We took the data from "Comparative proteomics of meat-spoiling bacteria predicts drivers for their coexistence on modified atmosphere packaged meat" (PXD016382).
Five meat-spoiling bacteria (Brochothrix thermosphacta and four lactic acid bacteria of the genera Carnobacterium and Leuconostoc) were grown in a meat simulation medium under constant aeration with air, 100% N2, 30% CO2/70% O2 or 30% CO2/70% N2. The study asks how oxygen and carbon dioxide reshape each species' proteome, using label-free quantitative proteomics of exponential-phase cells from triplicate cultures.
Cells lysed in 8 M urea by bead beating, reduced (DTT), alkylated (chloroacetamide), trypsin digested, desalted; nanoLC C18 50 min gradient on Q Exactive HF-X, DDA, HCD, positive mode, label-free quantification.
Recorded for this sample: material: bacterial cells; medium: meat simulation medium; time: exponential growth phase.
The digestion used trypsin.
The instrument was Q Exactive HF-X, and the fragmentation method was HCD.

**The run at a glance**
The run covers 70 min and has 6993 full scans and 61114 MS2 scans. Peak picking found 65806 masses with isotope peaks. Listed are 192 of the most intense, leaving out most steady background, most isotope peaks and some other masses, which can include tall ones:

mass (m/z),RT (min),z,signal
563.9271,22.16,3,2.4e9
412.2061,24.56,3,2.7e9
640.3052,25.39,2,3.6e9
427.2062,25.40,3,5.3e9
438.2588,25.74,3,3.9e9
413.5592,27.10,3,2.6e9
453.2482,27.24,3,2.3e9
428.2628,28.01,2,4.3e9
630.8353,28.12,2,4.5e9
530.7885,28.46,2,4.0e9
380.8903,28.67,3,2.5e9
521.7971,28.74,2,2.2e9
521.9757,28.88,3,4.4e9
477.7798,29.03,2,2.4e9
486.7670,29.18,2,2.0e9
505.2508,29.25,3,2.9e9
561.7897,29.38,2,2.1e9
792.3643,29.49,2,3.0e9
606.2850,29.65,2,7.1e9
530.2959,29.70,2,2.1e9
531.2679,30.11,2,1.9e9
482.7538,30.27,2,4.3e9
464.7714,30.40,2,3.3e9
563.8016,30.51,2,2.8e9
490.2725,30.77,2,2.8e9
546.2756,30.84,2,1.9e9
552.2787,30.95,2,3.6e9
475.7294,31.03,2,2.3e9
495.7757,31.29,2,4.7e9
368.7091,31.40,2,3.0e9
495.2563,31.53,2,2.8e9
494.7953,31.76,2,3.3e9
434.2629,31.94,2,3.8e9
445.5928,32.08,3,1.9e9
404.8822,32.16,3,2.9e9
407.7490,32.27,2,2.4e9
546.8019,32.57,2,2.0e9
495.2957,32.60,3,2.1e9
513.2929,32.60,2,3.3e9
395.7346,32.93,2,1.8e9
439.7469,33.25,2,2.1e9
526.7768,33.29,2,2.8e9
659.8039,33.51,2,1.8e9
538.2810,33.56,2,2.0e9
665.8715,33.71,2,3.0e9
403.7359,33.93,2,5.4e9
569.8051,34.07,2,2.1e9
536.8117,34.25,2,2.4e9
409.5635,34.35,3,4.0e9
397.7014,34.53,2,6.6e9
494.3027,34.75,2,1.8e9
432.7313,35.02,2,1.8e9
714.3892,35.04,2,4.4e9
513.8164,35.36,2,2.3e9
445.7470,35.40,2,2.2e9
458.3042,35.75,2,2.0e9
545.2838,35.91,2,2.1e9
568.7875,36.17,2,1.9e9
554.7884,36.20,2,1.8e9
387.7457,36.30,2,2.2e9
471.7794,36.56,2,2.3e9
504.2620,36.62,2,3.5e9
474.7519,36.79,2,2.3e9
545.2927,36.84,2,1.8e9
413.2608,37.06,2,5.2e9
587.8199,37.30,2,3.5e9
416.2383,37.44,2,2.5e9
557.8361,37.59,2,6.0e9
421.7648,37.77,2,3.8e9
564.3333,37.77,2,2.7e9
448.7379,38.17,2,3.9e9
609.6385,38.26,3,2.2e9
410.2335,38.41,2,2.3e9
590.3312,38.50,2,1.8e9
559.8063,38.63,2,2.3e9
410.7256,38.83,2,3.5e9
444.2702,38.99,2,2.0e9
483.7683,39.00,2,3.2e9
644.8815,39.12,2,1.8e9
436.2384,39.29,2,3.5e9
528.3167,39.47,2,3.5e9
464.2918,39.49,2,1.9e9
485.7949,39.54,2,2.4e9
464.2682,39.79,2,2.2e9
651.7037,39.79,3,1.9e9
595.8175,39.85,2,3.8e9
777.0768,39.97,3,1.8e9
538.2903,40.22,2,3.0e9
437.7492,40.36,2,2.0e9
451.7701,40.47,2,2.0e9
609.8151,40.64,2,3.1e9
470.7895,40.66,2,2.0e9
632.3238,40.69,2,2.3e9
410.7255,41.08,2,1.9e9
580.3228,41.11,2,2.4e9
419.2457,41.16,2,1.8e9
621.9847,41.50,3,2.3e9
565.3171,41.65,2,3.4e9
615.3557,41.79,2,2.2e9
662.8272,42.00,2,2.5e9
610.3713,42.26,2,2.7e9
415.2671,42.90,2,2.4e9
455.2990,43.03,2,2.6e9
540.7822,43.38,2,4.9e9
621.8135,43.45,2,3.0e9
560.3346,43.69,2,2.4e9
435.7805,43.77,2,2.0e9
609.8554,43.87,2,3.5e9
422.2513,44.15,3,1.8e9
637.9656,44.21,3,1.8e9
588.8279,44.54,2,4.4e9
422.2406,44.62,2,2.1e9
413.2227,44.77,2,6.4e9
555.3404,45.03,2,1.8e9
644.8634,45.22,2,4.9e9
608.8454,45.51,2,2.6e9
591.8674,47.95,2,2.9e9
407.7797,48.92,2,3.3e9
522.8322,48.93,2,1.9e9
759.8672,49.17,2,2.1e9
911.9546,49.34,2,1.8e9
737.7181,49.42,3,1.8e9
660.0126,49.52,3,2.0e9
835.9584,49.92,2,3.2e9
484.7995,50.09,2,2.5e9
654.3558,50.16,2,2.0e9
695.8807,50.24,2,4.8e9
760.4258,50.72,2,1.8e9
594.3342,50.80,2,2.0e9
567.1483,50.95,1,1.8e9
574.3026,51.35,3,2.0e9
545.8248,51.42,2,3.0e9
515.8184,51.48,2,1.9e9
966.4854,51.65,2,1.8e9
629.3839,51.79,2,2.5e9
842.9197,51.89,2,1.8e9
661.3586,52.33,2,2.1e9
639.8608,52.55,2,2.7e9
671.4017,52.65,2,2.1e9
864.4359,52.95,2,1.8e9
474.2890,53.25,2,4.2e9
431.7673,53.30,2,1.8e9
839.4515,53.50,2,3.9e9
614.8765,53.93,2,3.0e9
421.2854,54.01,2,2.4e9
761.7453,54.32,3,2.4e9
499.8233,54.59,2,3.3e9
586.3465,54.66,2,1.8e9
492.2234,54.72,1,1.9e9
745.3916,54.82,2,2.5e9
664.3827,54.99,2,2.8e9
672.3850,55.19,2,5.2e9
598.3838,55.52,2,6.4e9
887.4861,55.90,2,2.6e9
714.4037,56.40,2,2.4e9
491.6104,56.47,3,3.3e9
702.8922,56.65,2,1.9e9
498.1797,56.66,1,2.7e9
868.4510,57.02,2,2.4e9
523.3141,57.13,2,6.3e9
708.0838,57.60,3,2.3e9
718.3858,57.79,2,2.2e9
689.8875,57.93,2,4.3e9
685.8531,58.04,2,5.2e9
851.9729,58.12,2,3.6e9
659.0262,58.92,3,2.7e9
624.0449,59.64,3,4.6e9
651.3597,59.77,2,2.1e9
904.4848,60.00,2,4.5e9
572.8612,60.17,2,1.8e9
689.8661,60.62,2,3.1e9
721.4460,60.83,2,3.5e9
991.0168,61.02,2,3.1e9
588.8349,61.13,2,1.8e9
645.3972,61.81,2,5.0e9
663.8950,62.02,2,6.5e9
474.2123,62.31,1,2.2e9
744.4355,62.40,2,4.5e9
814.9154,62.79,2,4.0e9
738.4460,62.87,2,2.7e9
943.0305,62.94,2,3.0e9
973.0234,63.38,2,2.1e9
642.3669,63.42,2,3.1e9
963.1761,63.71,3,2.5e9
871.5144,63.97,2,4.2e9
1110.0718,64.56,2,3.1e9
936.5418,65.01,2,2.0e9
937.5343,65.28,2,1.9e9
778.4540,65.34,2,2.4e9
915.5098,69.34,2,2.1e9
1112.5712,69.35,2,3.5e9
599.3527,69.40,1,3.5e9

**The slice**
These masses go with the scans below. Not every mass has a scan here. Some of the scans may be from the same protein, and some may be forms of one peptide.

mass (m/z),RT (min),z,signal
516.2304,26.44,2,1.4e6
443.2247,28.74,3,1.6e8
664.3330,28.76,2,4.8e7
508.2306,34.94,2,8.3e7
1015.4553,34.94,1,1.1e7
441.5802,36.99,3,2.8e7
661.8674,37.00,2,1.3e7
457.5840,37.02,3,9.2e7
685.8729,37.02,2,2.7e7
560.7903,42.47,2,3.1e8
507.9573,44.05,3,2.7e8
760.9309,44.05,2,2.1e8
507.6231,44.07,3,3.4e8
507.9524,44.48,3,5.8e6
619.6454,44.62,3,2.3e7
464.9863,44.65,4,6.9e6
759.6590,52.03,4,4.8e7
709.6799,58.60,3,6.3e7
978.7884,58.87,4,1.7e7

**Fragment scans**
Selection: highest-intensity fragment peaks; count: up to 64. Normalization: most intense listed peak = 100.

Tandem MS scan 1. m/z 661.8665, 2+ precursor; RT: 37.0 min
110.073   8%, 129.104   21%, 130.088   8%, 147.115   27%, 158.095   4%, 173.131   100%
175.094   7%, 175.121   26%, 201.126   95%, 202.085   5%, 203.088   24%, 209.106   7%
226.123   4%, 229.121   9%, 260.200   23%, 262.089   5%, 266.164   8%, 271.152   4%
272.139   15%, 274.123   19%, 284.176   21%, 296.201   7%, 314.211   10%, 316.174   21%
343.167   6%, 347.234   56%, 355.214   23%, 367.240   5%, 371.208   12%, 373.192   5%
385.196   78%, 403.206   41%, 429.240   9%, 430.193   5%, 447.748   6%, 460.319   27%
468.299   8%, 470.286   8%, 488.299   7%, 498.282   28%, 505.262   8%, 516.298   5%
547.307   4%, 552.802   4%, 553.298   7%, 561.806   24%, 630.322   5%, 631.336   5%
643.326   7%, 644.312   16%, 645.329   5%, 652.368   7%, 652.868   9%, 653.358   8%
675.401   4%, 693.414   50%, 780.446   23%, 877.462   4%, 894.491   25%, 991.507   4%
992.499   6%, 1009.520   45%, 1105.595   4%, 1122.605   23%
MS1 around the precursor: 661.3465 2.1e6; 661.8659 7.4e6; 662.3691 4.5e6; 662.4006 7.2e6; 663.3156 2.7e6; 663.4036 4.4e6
Peak labels: 110.073 -> imm H, 129.104 -> y1-18, 130.088 -> y1-17, 147.115 -> y1, 173.131 -> a2, 201.126 -> b2, 202.085 -> int(NS), 209.106 -> int(AH), 226.123 -> int(PQ), 229.121 -> int(LD), 266.164 -> y2-18, 284.176 -> y2, 296.201 -> b3-18, 314.211 -> b3, 343.167 -> int(LDN), 355.214 -> y3, 429.240 -> b4, 447.748 -> y8^2, 468.299 -> y4, 505.262 -> y9^2, 547.307 -> int(PQIAH), 552.802 -> y10-18^2, 553.298 -> y10-17^2, 561.806 -> y10^2, 630.322 -> b6, 653.358 -> precursor-17^2, 693.414 -> y6, 780.446 -> y7, 877.462 -> y8-17, 894.491 -> y8, 991.507 -> y9-18, 992.499 -> y9-17, 1009.520 -> y9, 1122.605 -> y10
ID: SLLDNSPQIAHK, probability 99%
From: Cd(2+)-exporting ATPase (cadA, A0A7Z8CZW0)

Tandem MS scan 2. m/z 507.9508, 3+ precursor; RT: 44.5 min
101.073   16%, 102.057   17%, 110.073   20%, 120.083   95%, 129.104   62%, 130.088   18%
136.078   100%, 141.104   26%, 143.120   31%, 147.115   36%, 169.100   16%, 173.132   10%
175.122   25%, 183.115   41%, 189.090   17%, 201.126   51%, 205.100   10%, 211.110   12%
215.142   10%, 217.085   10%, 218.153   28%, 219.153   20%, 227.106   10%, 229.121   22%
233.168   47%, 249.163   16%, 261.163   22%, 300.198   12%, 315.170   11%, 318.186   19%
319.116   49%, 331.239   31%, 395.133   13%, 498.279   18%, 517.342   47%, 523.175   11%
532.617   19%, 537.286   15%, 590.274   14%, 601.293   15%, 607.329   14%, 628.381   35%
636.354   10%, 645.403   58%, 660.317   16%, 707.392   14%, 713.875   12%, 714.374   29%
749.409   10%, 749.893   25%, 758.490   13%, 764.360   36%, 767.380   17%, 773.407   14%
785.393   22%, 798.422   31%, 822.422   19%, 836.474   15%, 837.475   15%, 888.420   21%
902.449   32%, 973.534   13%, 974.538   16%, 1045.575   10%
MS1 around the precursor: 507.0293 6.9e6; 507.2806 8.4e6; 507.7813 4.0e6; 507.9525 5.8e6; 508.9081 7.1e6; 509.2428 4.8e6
Peak labels: 101.073 -> imm Q, 102.057 -> imm E, 129.104 -> y1-18, 130.088 -> y1-17, 136.078 -> imm Y, 147.115 -> y1, 201.126 -> y2-17, 218.153 -> y2, 300.198 -> int(SVL), 315.170 -> int(QSV), 331.239 -> y3, 517.342 -> y5, 523.175 -> int(DN(deam)EY), 601.293 -> b5, 628.381 -> y6-17, 645.403 -> y6, 758.490 -> y7, 764.360 -> b6
ID: LKDN(deam)EYIQSVLAK, probability 95%
From: Foldase protein PrsA (prsA, A0A2R7ZZU4)

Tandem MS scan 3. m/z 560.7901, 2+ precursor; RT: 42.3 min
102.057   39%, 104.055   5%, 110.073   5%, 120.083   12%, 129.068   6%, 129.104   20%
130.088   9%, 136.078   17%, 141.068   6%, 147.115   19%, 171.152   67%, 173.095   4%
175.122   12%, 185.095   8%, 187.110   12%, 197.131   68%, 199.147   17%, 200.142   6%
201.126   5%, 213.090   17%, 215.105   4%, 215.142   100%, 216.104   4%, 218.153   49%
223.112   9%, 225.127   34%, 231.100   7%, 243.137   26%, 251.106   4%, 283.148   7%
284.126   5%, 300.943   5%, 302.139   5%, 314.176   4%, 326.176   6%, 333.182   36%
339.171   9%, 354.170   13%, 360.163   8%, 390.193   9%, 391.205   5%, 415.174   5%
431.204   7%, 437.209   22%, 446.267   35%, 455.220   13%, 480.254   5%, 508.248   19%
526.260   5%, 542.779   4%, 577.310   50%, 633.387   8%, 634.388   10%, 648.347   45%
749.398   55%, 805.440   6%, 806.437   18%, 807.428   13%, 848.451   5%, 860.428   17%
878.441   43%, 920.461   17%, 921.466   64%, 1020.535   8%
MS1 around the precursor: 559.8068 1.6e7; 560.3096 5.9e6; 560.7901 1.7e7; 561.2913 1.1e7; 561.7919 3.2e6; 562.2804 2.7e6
Peak labels: 102.057 -> a1, 104.055 -> imm M, 129.104 -> y1-18, 130.088 -> y1-17, 147.115 -> y1, 173.095 -> int(TA), 200.142 -> y2-18, 201.126 -> y2-17, 213.090 -> int(ET-18), 215.142 -> a2, 218.153 -> y2, 225.127 -> b2-18, 231.100 -> int(ET), 243.137 -> b2, 284.126 -> int(ETA-18), 302.139 -> int(ETA), 333.182 -> y3, 354.170 -> b3-18, 360.163 -> int(MLD), 431.204 -> int(AMLD), 446.267 -> y4, 455.220 -> b4-18, 526.260 -> b5-18, 577.310 -> y5, 648.347 -> y6, 749.398 -> y7, 860.428 -> y8-18, 878.441 -> y8
ID: ELETAMLDAK, probability 99%
From: Foldase protein PrsA (prsA, A0A2R7ZZU4)

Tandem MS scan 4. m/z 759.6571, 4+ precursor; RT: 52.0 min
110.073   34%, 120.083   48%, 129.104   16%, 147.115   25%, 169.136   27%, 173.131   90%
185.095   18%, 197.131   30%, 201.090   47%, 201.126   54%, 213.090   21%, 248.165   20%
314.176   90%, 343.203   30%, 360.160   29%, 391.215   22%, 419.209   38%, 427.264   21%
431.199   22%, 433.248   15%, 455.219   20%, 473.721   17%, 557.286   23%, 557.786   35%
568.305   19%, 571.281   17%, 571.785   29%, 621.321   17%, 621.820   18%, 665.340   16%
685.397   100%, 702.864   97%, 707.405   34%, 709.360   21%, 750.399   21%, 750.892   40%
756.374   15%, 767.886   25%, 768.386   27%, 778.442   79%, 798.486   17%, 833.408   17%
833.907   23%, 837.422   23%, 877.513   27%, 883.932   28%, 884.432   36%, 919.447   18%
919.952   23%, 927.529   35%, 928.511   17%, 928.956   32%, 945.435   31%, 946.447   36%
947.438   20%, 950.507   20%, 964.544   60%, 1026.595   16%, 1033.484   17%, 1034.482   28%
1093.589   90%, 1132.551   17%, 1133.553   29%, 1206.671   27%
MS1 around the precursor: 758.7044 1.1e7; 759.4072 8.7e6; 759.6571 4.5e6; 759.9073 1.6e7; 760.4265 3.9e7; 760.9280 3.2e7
Peak labels: 110.073 -> imm H, 129.104 -> y1-18, 147.115 -> y1, 173.131 -> a2, 201.126 -> b2, 343.203 -> y6^2, 685.397 -> y6, 709.360 -> b7-18, 798.486 -> y7, 837.422 -> b8-18, 927.529 -> y8, 950.507 -> b9-18, 1026.595 -> y9
ID: SLLDNSPQIAHKYEGDQLVELPVENVK, probability 60%; alternatively anything else, probability 40%
From: Cd(2+)-exporting ATPase (cadA, A0A7Z8CZW0), if the peptide is right
Likely interfering peptide: AELIESVATSTGLTK [z=2] - 201.090 -> b2, 248.165 -> y2, 314.176 -> b3, 427.264 -> b4, 707.405 -> y7, 778.442 -> y8, 877.513 -> y9, 964.544 -> y10, 1093.589 -> y11, 1206.671 -> y12

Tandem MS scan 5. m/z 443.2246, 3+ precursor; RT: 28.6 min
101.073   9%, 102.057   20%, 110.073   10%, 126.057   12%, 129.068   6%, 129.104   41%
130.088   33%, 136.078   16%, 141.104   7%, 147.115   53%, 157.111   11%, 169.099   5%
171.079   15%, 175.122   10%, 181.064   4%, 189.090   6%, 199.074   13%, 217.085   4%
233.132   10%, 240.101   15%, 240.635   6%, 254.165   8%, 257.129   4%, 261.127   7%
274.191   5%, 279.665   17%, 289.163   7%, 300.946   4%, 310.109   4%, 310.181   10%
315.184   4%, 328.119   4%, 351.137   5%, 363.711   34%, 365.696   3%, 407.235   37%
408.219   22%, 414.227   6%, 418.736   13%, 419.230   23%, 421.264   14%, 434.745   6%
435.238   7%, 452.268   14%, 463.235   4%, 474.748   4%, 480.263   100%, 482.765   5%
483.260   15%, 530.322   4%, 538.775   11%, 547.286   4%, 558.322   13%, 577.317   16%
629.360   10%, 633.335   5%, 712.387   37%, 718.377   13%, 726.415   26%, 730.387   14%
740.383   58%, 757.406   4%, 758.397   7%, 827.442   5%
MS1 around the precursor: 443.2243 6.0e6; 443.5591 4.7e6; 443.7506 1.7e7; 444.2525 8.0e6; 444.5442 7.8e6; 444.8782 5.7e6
Peak labels: 101.073 -> imm Q, 102.057 -> a1, 110.073 -> imm H, 157.111 -> y1-18, 175.122 -> y1, 189.090 -> a2, 199.074 -> b2-18, 217.085 -> b2, 274.191 -> y2, 279.665 -> y4^2, 315.184 -> y5^2, 328.119 -> b3-18, 363.711 -> y6^2, 419.230 -> y7-17^2, 421.264 -> y3, 483.260 -> y8-17^2, 547.286 -> y9-18^2, 558.322 -> y4, 629.360 -> y5, 726.415 -> y6
ID: ESEQQPAHFVR, probability 99%
From: Cd(2+)-exporting ATPase (cadA, A0A7Z8CZW0)

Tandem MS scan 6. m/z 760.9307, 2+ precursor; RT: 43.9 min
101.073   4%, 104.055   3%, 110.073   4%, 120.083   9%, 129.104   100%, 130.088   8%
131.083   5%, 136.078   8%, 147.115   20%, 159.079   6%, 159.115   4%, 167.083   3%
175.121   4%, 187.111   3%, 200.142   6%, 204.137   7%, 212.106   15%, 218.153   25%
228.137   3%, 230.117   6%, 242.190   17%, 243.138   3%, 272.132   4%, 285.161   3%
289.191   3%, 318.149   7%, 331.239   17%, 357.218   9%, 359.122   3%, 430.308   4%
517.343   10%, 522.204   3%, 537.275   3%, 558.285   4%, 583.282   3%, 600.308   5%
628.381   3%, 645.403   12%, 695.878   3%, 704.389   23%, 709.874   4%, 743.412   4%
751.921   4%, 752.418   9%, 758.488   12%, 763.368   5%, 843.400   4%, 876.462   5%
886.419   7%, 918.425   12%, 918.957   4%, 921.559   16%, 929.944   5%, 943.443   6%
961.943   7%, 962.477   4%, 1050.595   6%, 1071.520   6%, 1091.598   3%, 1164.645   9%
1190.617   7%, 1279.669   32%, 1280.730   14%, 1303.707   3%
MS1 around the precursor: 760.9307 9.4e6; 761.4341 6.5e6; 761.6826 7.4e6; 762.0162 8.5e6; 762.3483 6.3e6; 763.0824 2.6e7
Relative to scan 2, this peptide measures about 0.98 Da lighter. Recurring here: scan 2's y1, y2, y3, y5, y6 and y7. Moved by the same mass: scan 2's b5 to 600.308, b6 to 763.368.
Peak labels: 101.073 -> imm Q, 129.104 -> y1-18, 130.088 -> y1-17, 136.078 -> imm Y, 147.115 -> y1, 159.115 -> int(SV-28), 187.111 -> int(SV), 200.142 -> y2-18, 218.153 -> y2, 242.190 -> b2, 331.239 -> y3, 357.218 -> b3, 359.122 -> int(DNE), 430.308 -> y4, 517.343 -> y5, 537.275 -> b9-18^2, 583.282 -> b5-17, 600.308 -> b5, 628.381 -> y6-17, 645.403 -> y6, 695.878 -> y12-17^2, 704.389 -> y12^2, 751.921 -> precursor-18^2, 752.418 -> precursor-17^2, 758.488 -> y7, 763.368 -> b6, 876.462 -> b7, 921.559 -> y8, 1050.595 -> y9, 1164.645 -> y10, 1190.617 -> b10, 1279.669 -> y11, 1303.707 -> b11
ID: LKDNEYIQSVLAK, probability 99%
From: Foldase protein PrsA (prsA, A0A2R7ZZU4)
Likely interfering peptide: ASAM(ox)SPYMNDKEVFDEYAAK [z=3] - 159.079 -> b2, 230.117 -> b3, 289.191 -> y3, 843.400 -> y7, 1071.520 -> y9

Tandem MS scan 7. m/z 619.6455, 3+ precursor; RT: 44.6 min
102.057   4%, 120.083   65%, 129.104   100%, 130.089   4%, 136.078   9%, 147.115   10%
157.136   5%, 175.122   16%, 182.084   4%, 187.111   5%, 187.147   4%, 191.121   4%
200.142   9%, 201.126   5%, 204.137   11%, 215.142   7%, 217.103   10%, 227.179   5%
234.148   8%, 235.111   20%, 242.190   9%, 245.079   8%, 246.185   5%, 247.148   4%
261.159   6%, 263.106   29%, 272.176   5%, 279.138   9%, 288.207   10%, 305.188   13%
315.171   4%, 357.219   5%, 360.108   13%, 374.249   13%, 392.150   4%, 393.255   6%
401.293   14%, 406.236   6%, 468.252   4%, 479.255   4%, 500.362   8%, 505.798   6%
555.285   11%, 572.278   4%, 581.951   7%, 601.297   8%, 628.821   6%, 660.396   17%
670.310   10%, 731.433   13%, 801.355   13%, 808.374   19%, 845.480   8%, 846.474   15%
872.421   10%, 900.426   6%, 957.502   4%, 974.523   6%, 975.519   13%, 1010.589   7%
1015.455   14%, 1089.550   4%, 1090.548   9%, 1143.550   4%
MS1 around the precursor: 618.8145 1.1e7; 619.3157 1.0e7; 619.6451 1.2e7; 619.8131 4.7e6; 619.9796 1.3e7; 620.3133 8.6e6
Peak labels: 102.057 -> imm E, 129.104 -> y1-18, 130.089 -> y1-17, 136.078 -> imm Y, 147.115 -> y1, 187.111 -> y2-17, 204.137 -> y2, 242.190 -> b2, 305.188 -> y3, 357.219 -> b3, 360.108 -> int(DED), 468.252 -> y4, 479.255 -> b8^2, 555.285 -> y5, 572.278 -> y10^2, 581.951 -> y15^3, 601.297 -> b5, 628.821 -> y11^2, 670.310 -> y6, 801.355 -> y7, 808.374 -> y14^2, 872.421 -> y15^2, 900.426 -> y8, 957.502 -> b8, 1015.455 -> y9, 1143.550 -> y10
ID: IKDEDLKDVMDSYTGK, probability 99%
From: Foldase protein PrsA (prsA, A0A2R7ZZU4)
Likely interfering peptide: FDENAC(cam)VIIR [z=2] - 175.122 -> y1, 263.106 -> b2, 288.207 -> y2, 392.150 -> b3, 401.293 -> y3, 500.362 -> y4, 660.396 -> y5, 731.433 -> y6, 845.480 -> y7, 974.523 -> y8, 1089.550 -> y9

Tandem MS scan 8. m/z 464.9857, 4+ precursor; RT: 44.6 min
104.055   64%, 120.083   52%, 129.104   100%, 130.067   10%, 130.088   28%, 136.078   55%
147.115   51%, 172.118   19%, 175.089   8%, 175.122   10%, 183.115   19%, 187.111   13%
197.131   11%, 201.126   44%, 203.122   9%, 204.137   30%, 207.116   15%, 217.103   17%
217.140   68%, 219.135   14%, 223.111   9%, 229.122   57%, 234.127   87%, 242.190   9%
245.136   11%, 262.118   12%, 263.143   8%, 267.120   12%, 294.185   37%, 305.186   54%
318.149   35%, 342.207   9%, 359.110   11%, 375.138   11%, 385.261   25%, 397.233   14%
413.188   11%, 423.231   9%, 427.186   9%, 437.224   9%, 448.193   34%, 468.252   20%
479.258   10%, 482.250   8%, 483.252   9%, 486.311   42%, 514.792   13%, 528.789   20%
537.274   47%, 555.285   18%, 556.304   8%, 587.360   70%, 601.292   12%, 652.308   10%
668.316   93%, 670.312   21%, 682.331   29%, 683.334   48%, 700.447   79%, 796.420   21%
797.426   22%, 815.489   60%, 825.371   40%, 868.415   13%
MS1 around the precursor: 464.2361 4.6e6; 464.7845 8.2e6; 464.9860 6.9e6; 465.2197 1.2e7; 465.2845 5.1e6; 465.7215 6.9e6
Same neutral mass as scan 7, in a different charge state and at about the same time. Shared peaks include that scan's b5, b8^2, y1, y2, y3, y4, y5 and y6.
Peak labels: 104.055 -> imm M, 129.104 -> y1-18, 130.088 -> y1-17, 136.078 -> imm Y, 147.115 -> y1, 187.111 -> y2-17, 204.137 -> y2, 242.190 -> b2, 305.186 -> y3, 468.252 -> y4, 479.258 -> b8^2, 528.789 -> b9^2, 537.274 -> y5-18, 555.285 -> y5, 601.292 -> b5, 652.308 -> y6-18, 670.312 -> y6
ID: IKDEDLKDVMDSYTGK, probability 99%
From: Foldase protein PrsA (prsA, A0A2R7ZZU4)

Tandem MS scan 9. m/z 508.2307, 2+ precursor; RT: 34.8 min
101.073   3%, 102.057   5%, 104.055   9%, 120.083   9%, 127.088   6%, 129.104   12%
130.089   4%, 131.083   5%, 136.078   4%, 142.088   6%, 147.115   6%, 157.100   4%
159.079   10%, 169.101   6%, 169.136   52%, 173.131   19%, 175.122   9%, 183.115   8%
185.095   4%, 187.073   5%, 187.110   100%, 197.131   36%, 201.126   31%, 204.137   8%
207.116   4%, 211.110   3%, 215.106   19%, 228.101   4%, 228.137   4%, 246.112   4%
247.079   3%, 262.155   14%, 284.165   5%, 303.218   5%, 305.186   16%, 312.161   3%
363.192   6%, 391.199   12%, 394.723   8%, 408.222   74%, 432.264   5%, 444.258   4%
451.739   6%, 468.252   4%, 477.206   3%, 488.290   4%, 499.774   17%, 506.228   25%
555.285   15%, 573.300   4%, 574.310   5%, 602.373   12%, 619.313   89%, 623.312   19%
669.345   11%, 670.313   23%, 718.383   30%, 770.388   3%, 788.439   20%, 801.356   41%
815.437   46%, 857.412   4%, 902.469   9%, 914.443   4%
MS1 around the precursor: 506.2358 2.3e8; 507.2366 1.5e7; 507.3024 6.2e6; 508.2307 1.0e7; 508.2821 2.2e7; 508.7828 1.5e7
Against scan 8, the neutral mass is about 841.47 Da lighter. The peaks in common include that scan's y1, y2, y3, y4, y5 and y6.
Peak labels: 104.055 -> imm M, 129.104 -> y1-18, 130.089 -> y1-17, 136.078 -> imm Y, 147.115 -> y1, 187.110 -> a2, 204.137 -> y2, 215.106 -> b2, 305.186 -> y3, 468.252 -> y4, 555.285 -> y5, 670.313 -> y6, 801.356 -> y7
ID: DVMDSYTGK, probability 99%
From: Foldase protein PrsA (prsA, A0A2R7ZZU4)
Likely interfering peptide: TGSFPYTDK [z=2] - 159.079 -> b2, 246.112 -> b3, 363.192 -> y3, 623.312 -> y5, 770.388 -> y6, 857.412 -> y7, 914.443 -> y8

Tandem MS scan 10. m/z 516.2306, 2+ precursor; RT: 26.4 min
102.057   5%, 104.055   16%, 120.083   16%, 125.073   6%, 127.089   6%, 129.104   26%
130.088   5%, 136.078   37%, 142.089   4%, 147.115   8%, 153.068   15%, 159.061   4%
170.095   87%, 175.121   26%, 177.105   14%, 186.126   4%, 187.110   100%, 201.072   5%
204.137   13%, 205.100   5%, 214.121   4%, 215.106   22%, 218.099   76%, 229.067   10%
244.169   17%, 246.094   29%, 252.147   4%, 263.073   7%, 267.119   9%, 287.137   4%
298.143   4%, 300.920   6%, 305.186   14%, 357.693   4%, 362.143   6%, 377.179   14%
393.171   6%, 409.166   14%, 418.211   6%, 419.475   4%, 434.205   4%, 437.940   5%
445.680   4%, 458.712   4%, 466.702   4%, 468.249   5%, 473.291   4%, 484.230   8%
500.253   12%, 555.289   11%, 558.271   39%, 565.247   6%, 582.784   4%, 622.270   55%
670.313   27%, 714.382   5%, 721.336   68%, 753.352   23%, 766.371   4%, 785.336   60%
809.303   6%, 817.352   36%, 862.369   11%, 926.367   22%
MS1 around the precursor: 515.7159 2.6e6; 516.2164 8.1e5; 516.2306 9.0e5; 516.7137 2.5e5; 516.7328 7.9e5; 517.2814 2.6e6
Against scan 9, the neutral mass is about 16.00 Da heavier. Shared peaks include scan 9's b2, y1, y2, y3, y4, y5 and y6. Moved by the same mass: scan 9's y7 to 817.352.
Peak labels: 104.055 -> imm M, 129.104 -> y1-18, 130.088 -> y1-17, 136.078 -> imm Y, 147.115 -> y1, 186.126 -> y2-18, 187.110 -> a2, 204.137 -> y2, 215.106 -> b2, 298.143 -> b3-64, 305.186 -> y3, 362.143 -> b3, 458.712 -> y8^2, 468.249 -> y4, 484.230 -> precursor-64^2, 555.289 -> y5, 670.313 -> y6, 753.352 -> y7-64, 817.352 -> y7
ID: DVM(ox)DSYTGK, probability 99%
From: Foldase protein PrsA (prsA, A0A2R7ZZU4)
Likely interfering peptide: NMYGM(ox)NER [z=2] - 175.121 -> y1, 246.094 -> b2, 418.211 -> y3, 565.247 -> y4, 622.270 -> y5, 785.336 -> y6

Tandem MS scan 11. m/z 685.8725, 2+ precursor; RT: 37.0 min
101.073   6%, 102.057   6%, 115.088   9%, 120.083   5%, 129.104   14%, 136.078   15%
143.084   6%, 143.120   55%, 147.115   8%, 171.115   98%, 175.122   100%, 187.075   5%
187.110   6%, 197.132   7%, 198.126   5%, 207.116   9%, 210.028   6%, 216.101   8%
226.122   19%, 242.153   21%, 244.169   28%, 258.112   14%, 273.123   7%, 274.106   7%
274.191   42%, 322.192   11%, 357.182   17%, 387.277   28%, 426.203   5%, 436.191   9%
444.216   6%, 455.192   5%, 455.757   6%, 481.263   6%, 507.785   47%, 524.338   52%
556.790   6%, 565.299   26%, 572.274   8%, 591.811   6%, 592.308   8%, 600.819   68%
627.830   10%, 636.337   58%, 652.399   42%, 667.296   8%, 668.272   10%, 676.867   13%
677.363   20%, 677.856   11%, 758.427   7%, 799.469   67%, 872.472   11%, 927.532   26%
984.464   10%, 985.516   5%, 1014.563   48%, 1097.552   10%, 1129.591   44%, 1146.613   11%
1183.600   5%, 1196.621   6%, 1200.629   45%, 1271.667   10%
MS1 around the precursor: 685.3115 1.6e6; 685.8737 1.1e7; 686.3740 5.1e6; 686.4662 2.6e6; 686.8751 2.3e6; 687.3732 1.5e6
Peak labels: 101.073 -> imm Q, 115.088 -> int(AA-28), 120.083 -> imm F, 143.084 -> int(AA), 143.120 -> a2, 171.115 -> b2, 175.122 -> y1, 187.075 -> int(AD), 216.101 -> int(SQ), 242.153 -> b3, 258.112 -> int(AAD), 274.106 -> int(ADS), 274.191 -> y2, 357.182 -> b4, 387.277 -> y3, 426.203 -> b5-18, 444.216 -> b5, 455.757 -> y7-17^2, 507.785 -> y8^2, 524.338 -> y4, 556.790 -> y9-17^2, 565.299 -> y9^2, 572.274 -> b6, 591.811 -> y10-18^2, 592.308 -> y10-17^2, 600.819 -> y10^2, 627.830 -> y11-17^2, 636.337 -> y11^2, 652.399 -> y5, 676.867 -> precursor-18^2, 677.363 -> precursor-17^2, 799.469 -> y6, 927.532 -> y7, 984.464 -> b9, 1014.563 -> y8, 1097.552 -> b10, 1129.591 -> y9, 1183.600 -> y10-17, 1196.621 -> b11, 1200.629 -> y10, 1271.667 -> y11
ID: VAADSQFQHIVR, probability 99%
From: Cd(2+)-exporting ATPase (cadA, A0A7Z8CZW0)

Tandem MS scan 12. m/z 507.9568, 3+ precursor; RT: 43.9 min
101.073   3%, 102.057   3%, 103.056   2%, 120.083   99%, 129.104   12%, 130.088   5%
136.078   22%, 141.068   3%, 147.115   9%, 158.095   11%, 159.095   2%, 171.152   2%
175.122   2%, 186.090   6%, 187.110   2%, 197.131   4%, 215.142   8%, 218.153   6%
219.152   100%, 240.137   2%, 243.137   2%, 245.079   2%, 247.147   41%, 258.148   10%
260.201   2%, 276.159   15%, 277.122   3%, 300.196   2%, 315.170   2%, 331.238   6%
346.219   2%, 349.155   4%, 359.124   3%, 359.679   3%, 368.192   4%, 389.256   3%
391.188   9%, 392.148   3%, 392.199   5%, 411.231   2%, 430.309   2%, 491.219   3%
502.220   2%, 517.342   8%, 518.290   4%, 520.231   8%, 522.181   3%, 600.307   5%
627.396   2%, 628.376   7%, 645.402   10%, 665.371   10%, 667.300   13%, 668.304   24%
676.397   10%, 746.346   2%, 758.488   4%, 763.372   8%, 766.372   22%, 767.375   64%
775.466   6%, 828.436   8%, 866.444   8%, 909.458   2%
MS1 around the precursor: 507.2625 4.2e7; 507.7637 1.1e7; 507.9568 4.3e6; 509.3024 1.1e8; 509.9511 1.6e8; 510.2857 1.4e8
Peak labels: 101.073 -> imm Q, 102.057 -> imm E, 129.104 -> y1-18, 130.088 -> y1-17, 136.078 -> imm Y, 147.115 -> y1, 218.153 -> y2, 331.238 -> y3, 430.309 -> y4, 517.342 -> y5, 600.307 -> b5, 627.396 -> y6-18, 628.376 -> y6-17, 645.402 -> y6, 746.346 -> b6-17, 758.488 -> y7, 763.372 -> b6
ID: LKDNEYIQSVLAK with an M+1 precursor, probability 90%
From: Foldase protein PrsA (prsA, A0A2R7ZZU4)

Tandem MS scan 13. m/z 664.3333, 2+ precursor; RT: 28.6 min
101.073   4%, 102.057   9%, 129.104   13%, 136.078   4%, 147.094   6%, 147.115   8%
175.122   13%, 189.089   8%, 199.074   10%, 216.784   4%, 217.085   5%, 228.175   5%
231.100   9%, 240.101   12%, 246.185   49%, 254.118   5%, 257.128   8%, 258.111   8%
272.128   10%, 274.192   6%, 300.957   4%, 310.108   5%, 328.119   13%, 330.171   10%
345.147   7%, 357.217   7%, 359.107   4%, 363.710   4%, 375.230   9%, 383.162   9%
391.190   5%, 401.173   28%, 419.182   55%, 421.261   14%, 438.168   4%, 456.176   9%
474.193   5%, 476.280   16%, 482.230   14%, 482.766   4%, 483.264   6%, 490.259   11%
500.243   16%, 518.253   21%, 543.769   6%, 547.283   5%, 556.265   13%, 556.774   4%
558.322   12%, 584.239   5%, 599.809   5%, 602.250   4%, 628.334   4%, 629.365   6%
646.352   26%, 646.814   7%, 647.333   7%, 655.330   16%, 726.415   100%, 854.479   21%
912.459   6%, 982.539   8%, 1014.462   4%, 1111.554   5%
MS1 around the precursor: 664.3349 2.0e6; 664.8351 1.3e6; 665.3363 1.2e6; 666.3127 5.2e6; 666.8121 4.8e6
The same neutral mass as scan 5, in a different charge state and at about the same time. Shared peaks include that scan's b2, y1, y2, y3, y4, y5, y6 and y6^2.
Peak labels: 101.073 -> imm Q, 102.057 -> a1, 175.122 -> y1, 189.089 -> a2, 199.074 -> b2-18, 217.085 -> b2, 274.192 -> y2, 328.119 -> b3-18, 345.147 -> int(SEQ), 363.710 -> y6^2, 421.261 -> y3, 456.176 -> b4-18, 474.193 -> b4, 483.264 -> y8-17^2, 547.283 -> y9-18^2, 558.322 -> y4, 584.239 -> b5-18, 599.809 -> y10^2, 602.250 -> b5, 629.365 -> y5, 655.330 -> precursor-18^2, 726.415 -> y6, 854.479 -> y7, 982.539 -> y8
ID: ESEQQPAHFVR, probability 99%
From: Cd(2+)-exporting ATPase (cadA, A0A7Z8CZW0)

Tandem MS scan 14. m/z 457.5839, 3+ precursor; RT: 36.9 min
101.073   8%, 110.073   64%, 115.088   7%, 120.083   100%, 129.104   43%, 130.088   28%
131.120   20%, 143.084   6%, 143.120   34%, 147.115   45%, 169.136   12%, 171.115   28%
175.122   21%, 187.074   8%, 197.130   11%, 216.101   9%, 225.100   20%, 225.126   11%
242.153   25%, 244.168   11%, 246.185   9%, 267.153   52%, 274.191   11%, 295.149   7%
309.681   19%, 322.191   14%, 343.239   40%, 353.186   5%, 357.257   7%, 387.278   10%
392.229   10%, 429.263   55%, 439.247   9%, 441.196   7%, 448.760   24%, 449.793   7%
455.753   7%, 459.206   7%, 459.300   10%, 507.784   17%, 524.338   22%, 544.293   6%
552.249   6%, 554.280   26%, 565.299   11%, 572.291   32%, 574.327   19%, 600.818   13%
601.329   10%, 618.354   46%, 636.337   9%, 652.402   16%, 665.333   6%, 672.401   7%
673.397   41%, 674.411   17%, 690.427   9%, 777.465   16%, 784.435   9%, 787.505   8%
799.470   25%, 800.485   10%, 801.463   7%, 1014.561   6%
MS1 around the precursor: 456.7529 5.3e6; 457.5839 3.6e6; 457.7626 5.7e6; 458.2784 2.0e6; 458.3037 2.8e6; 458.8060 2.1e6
The same neutral mass as scan 11, in a different charge state and at about the same time. The peaks in common include that scan's y4, y5, y6, y8, y8^2, y9^2, y10^2 and y11^2.
Peak labels: 101.073 -> imm Q, 110.073 -> imm H, 120.083 -> imm F, 143.120 -> a2, 171.115 -> b2, 175.122 -> y1, 242.153 -> b3, 274.191 -> y2, 387.278 -> y3, 455.753 -> y7-17^2, 507.784 -> y8^2, 524.338 -> y4, 565.299 -> y9^2, 600.818 -> y10^2, 636.337 -> y11^2, 652.402 -> y5, 799.470 -> y6, 1014.561 -> y8
ID: VAADSQFQHIVR, probability 99%
From: Cd(2+)-exporting ATPase (cadA, A0A7Z8CZW0)
Likely interfering peptide: HSFSIPVK [z=2] - 147.115 -> y1, 225.100 -> b2, 246.185 -> y2, 343.239 -> y3, 459.206 -> b4, 572.291 -> b5, 690.427 -> y6, 777.465 -> y7

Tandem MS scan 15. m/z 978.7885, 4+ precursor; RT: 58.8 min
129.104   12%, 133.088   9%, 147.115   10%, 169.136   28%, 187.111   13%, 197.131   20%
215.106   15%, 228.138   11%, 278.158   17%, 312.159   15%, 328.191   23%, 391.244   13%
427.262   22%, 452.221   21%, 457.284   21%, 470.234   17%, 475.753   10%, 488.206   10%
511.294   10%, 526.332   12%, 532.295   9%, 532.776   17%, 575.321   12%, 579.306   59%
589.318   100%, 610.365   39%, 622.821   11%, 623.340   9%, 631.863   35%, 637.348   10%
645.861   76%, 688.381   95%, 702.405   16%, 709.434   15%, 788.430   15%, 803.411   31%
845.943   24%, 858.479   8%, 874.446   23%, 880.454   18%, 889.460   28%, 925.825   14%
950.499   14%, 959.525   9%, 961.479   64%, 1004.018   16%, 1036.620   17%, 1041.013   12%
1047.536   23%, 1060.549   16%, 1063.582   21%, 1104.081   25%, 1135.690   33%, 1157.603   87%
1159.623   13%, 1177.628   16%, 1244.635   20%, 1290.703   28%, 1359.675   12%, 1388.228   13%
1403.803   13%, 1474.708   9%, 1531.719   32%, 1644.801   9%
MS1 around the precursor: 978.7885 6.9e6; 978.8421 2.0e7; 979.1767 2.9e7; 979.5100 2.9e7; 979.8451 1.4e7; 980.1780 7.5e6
Peak labels: 129.104 -> y1-18, 147.115 -> y1, 187.111 -> a2, 215.106 -> b2, 328.191 -> b3, 427.262 -> b4, 457.284 -> y4, 526.332 -> b5, 858.479 -> y8, 925.825 -> y27^3, 959.525 -> y9, 1004.018 -> y19^2, 1036.620 -> b10, 1047.536 -> y20^2, 1104.081 -> y21^2, 1135.690 -> b11, 1388.228 -> y27^2
ID: DVLVVKPGEVVPVDGTVLSGQSLFDEASLTGESKPVNK with an M+2 precursor, probability 90%
From: Cd(2+)-exporting ATPase (cadA, A0A7Z8CZW0)

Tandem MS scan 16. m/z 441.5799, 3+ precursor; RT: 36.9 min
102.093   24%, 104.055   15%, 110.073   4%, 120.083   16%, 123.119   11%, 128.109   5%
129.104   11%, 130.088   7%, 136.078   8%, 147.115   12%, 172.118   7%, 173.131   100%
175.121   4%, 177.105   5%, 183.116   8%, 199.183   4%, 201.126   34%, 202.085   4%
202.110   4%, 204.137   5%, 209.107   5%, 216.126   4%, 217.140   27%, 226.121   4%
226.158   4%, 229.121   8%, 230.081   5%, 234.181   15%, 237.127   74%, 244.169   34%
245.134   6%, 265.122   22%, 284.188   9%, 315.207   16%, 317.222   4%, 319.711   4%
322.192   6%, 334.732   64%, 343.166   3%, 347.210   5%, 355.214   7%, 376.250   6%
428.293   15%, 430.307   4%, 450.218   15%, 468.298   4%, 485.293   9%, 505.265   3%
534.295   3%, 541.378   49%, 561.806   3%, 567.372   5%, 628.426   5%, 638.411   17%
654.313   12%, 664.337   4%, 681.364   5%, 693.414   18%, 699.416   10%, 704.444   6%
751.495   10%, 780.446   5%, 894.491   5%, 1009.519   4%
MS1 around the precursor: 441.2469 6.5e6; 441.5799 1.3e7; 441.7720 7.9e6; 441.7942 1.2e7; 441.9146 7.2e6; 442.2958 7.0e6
Same neutral mass as scan 1, in a different charge state and at about the same time. Recurring here: that scan's y3, y4, y6, y7, y8, y9, y9^2 and y10^2.
Peak labels: 110.073 -> imm H, 129.104 -> y1-18, 130.088 -> y1-17, 147.115 -> y1, 173.131 -> a2, 183.116 -> b2-18, 201.126 -> b2, 322.192 -> int(IAH), 343.166 -> int(LDN), 347.210 -> y6^2, 355.214 -> y3, 468.298 -> y4, 505.265 -> y9^2, 561.806 -> y10^2, 693.414 -> y6, 780.446 -> y7, 894.491 -> y8, 1009.519 -> y9
ID: SLLDNSPQIAHK, probability 99%
From: Cd(2+)-exporting ATPase (cadA, A0A7Z8CZW0)

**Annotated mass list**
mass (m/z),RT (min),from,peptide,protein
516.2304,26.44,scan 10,DVM(ox)DSYTGK,prsA
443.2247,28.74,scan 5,ESEQQPAHFVR,cadA
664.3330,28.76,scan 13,ESEQQPAHFVR,cadA
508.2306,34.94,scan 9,DVMDSYTGK,prsA
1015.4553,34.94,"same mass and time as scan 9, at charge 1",DVMDSYTGK,prsA
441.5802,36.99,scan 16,SLLDNSPQIAHK,cadA
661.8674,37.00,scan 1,SLLDNSPQIAHK,cadA
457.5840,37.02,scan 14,VAADSQFQHIVR,cadA
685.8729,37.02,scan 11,VAADSQFQHIVR,cadA
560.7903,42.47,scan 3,ELETAMLDAK,prsA
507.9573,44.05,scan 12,LKDNEYIQSVLAK with an M+1 precursor,prsA
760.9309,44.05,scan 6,LKDNEYIQSVLAK,prsA
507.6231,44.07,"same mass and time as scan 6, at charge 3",LKDNEYIQSVLAK,prsA
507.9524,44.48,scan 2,LKDN(deam)EYIQSVLAK,prsA
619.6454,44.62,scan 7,IKDEDLKDVMDSYTGK,prsA
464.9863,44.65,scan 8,IKDEDLKDVMDSYTGK,prsA
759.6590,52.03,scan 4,SLLDNSPQIAHKYEGDQLVELPVENVK (uncertain),"cadA, if the peptide is right"
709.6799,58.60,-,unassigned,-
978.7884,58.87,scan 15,DVLVVKPGEVVPVDGTVLSGQSLFDEASLTGESKPVNK with an M+2 precursor,cadA

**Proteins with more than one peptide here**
- Scans 1, 5, 11, 13, 14, 15 and 16: 4 peptides of Cd(2+)-exporting ATPase (cadA, A0A7Z8CZW0). These scans cover residues 107-118, 136-173, 197-208 and 212-222 of its 602 residues. Scan 4 may belong here too.
- Scans 2, 3, 6, 7, 8, 9, 10 and 12: 4 peptides of Foldase protein PrsA (prsA, A0A2R7ZZU4). These scans cover residues 240-262 and 271-286 of its 307 residues.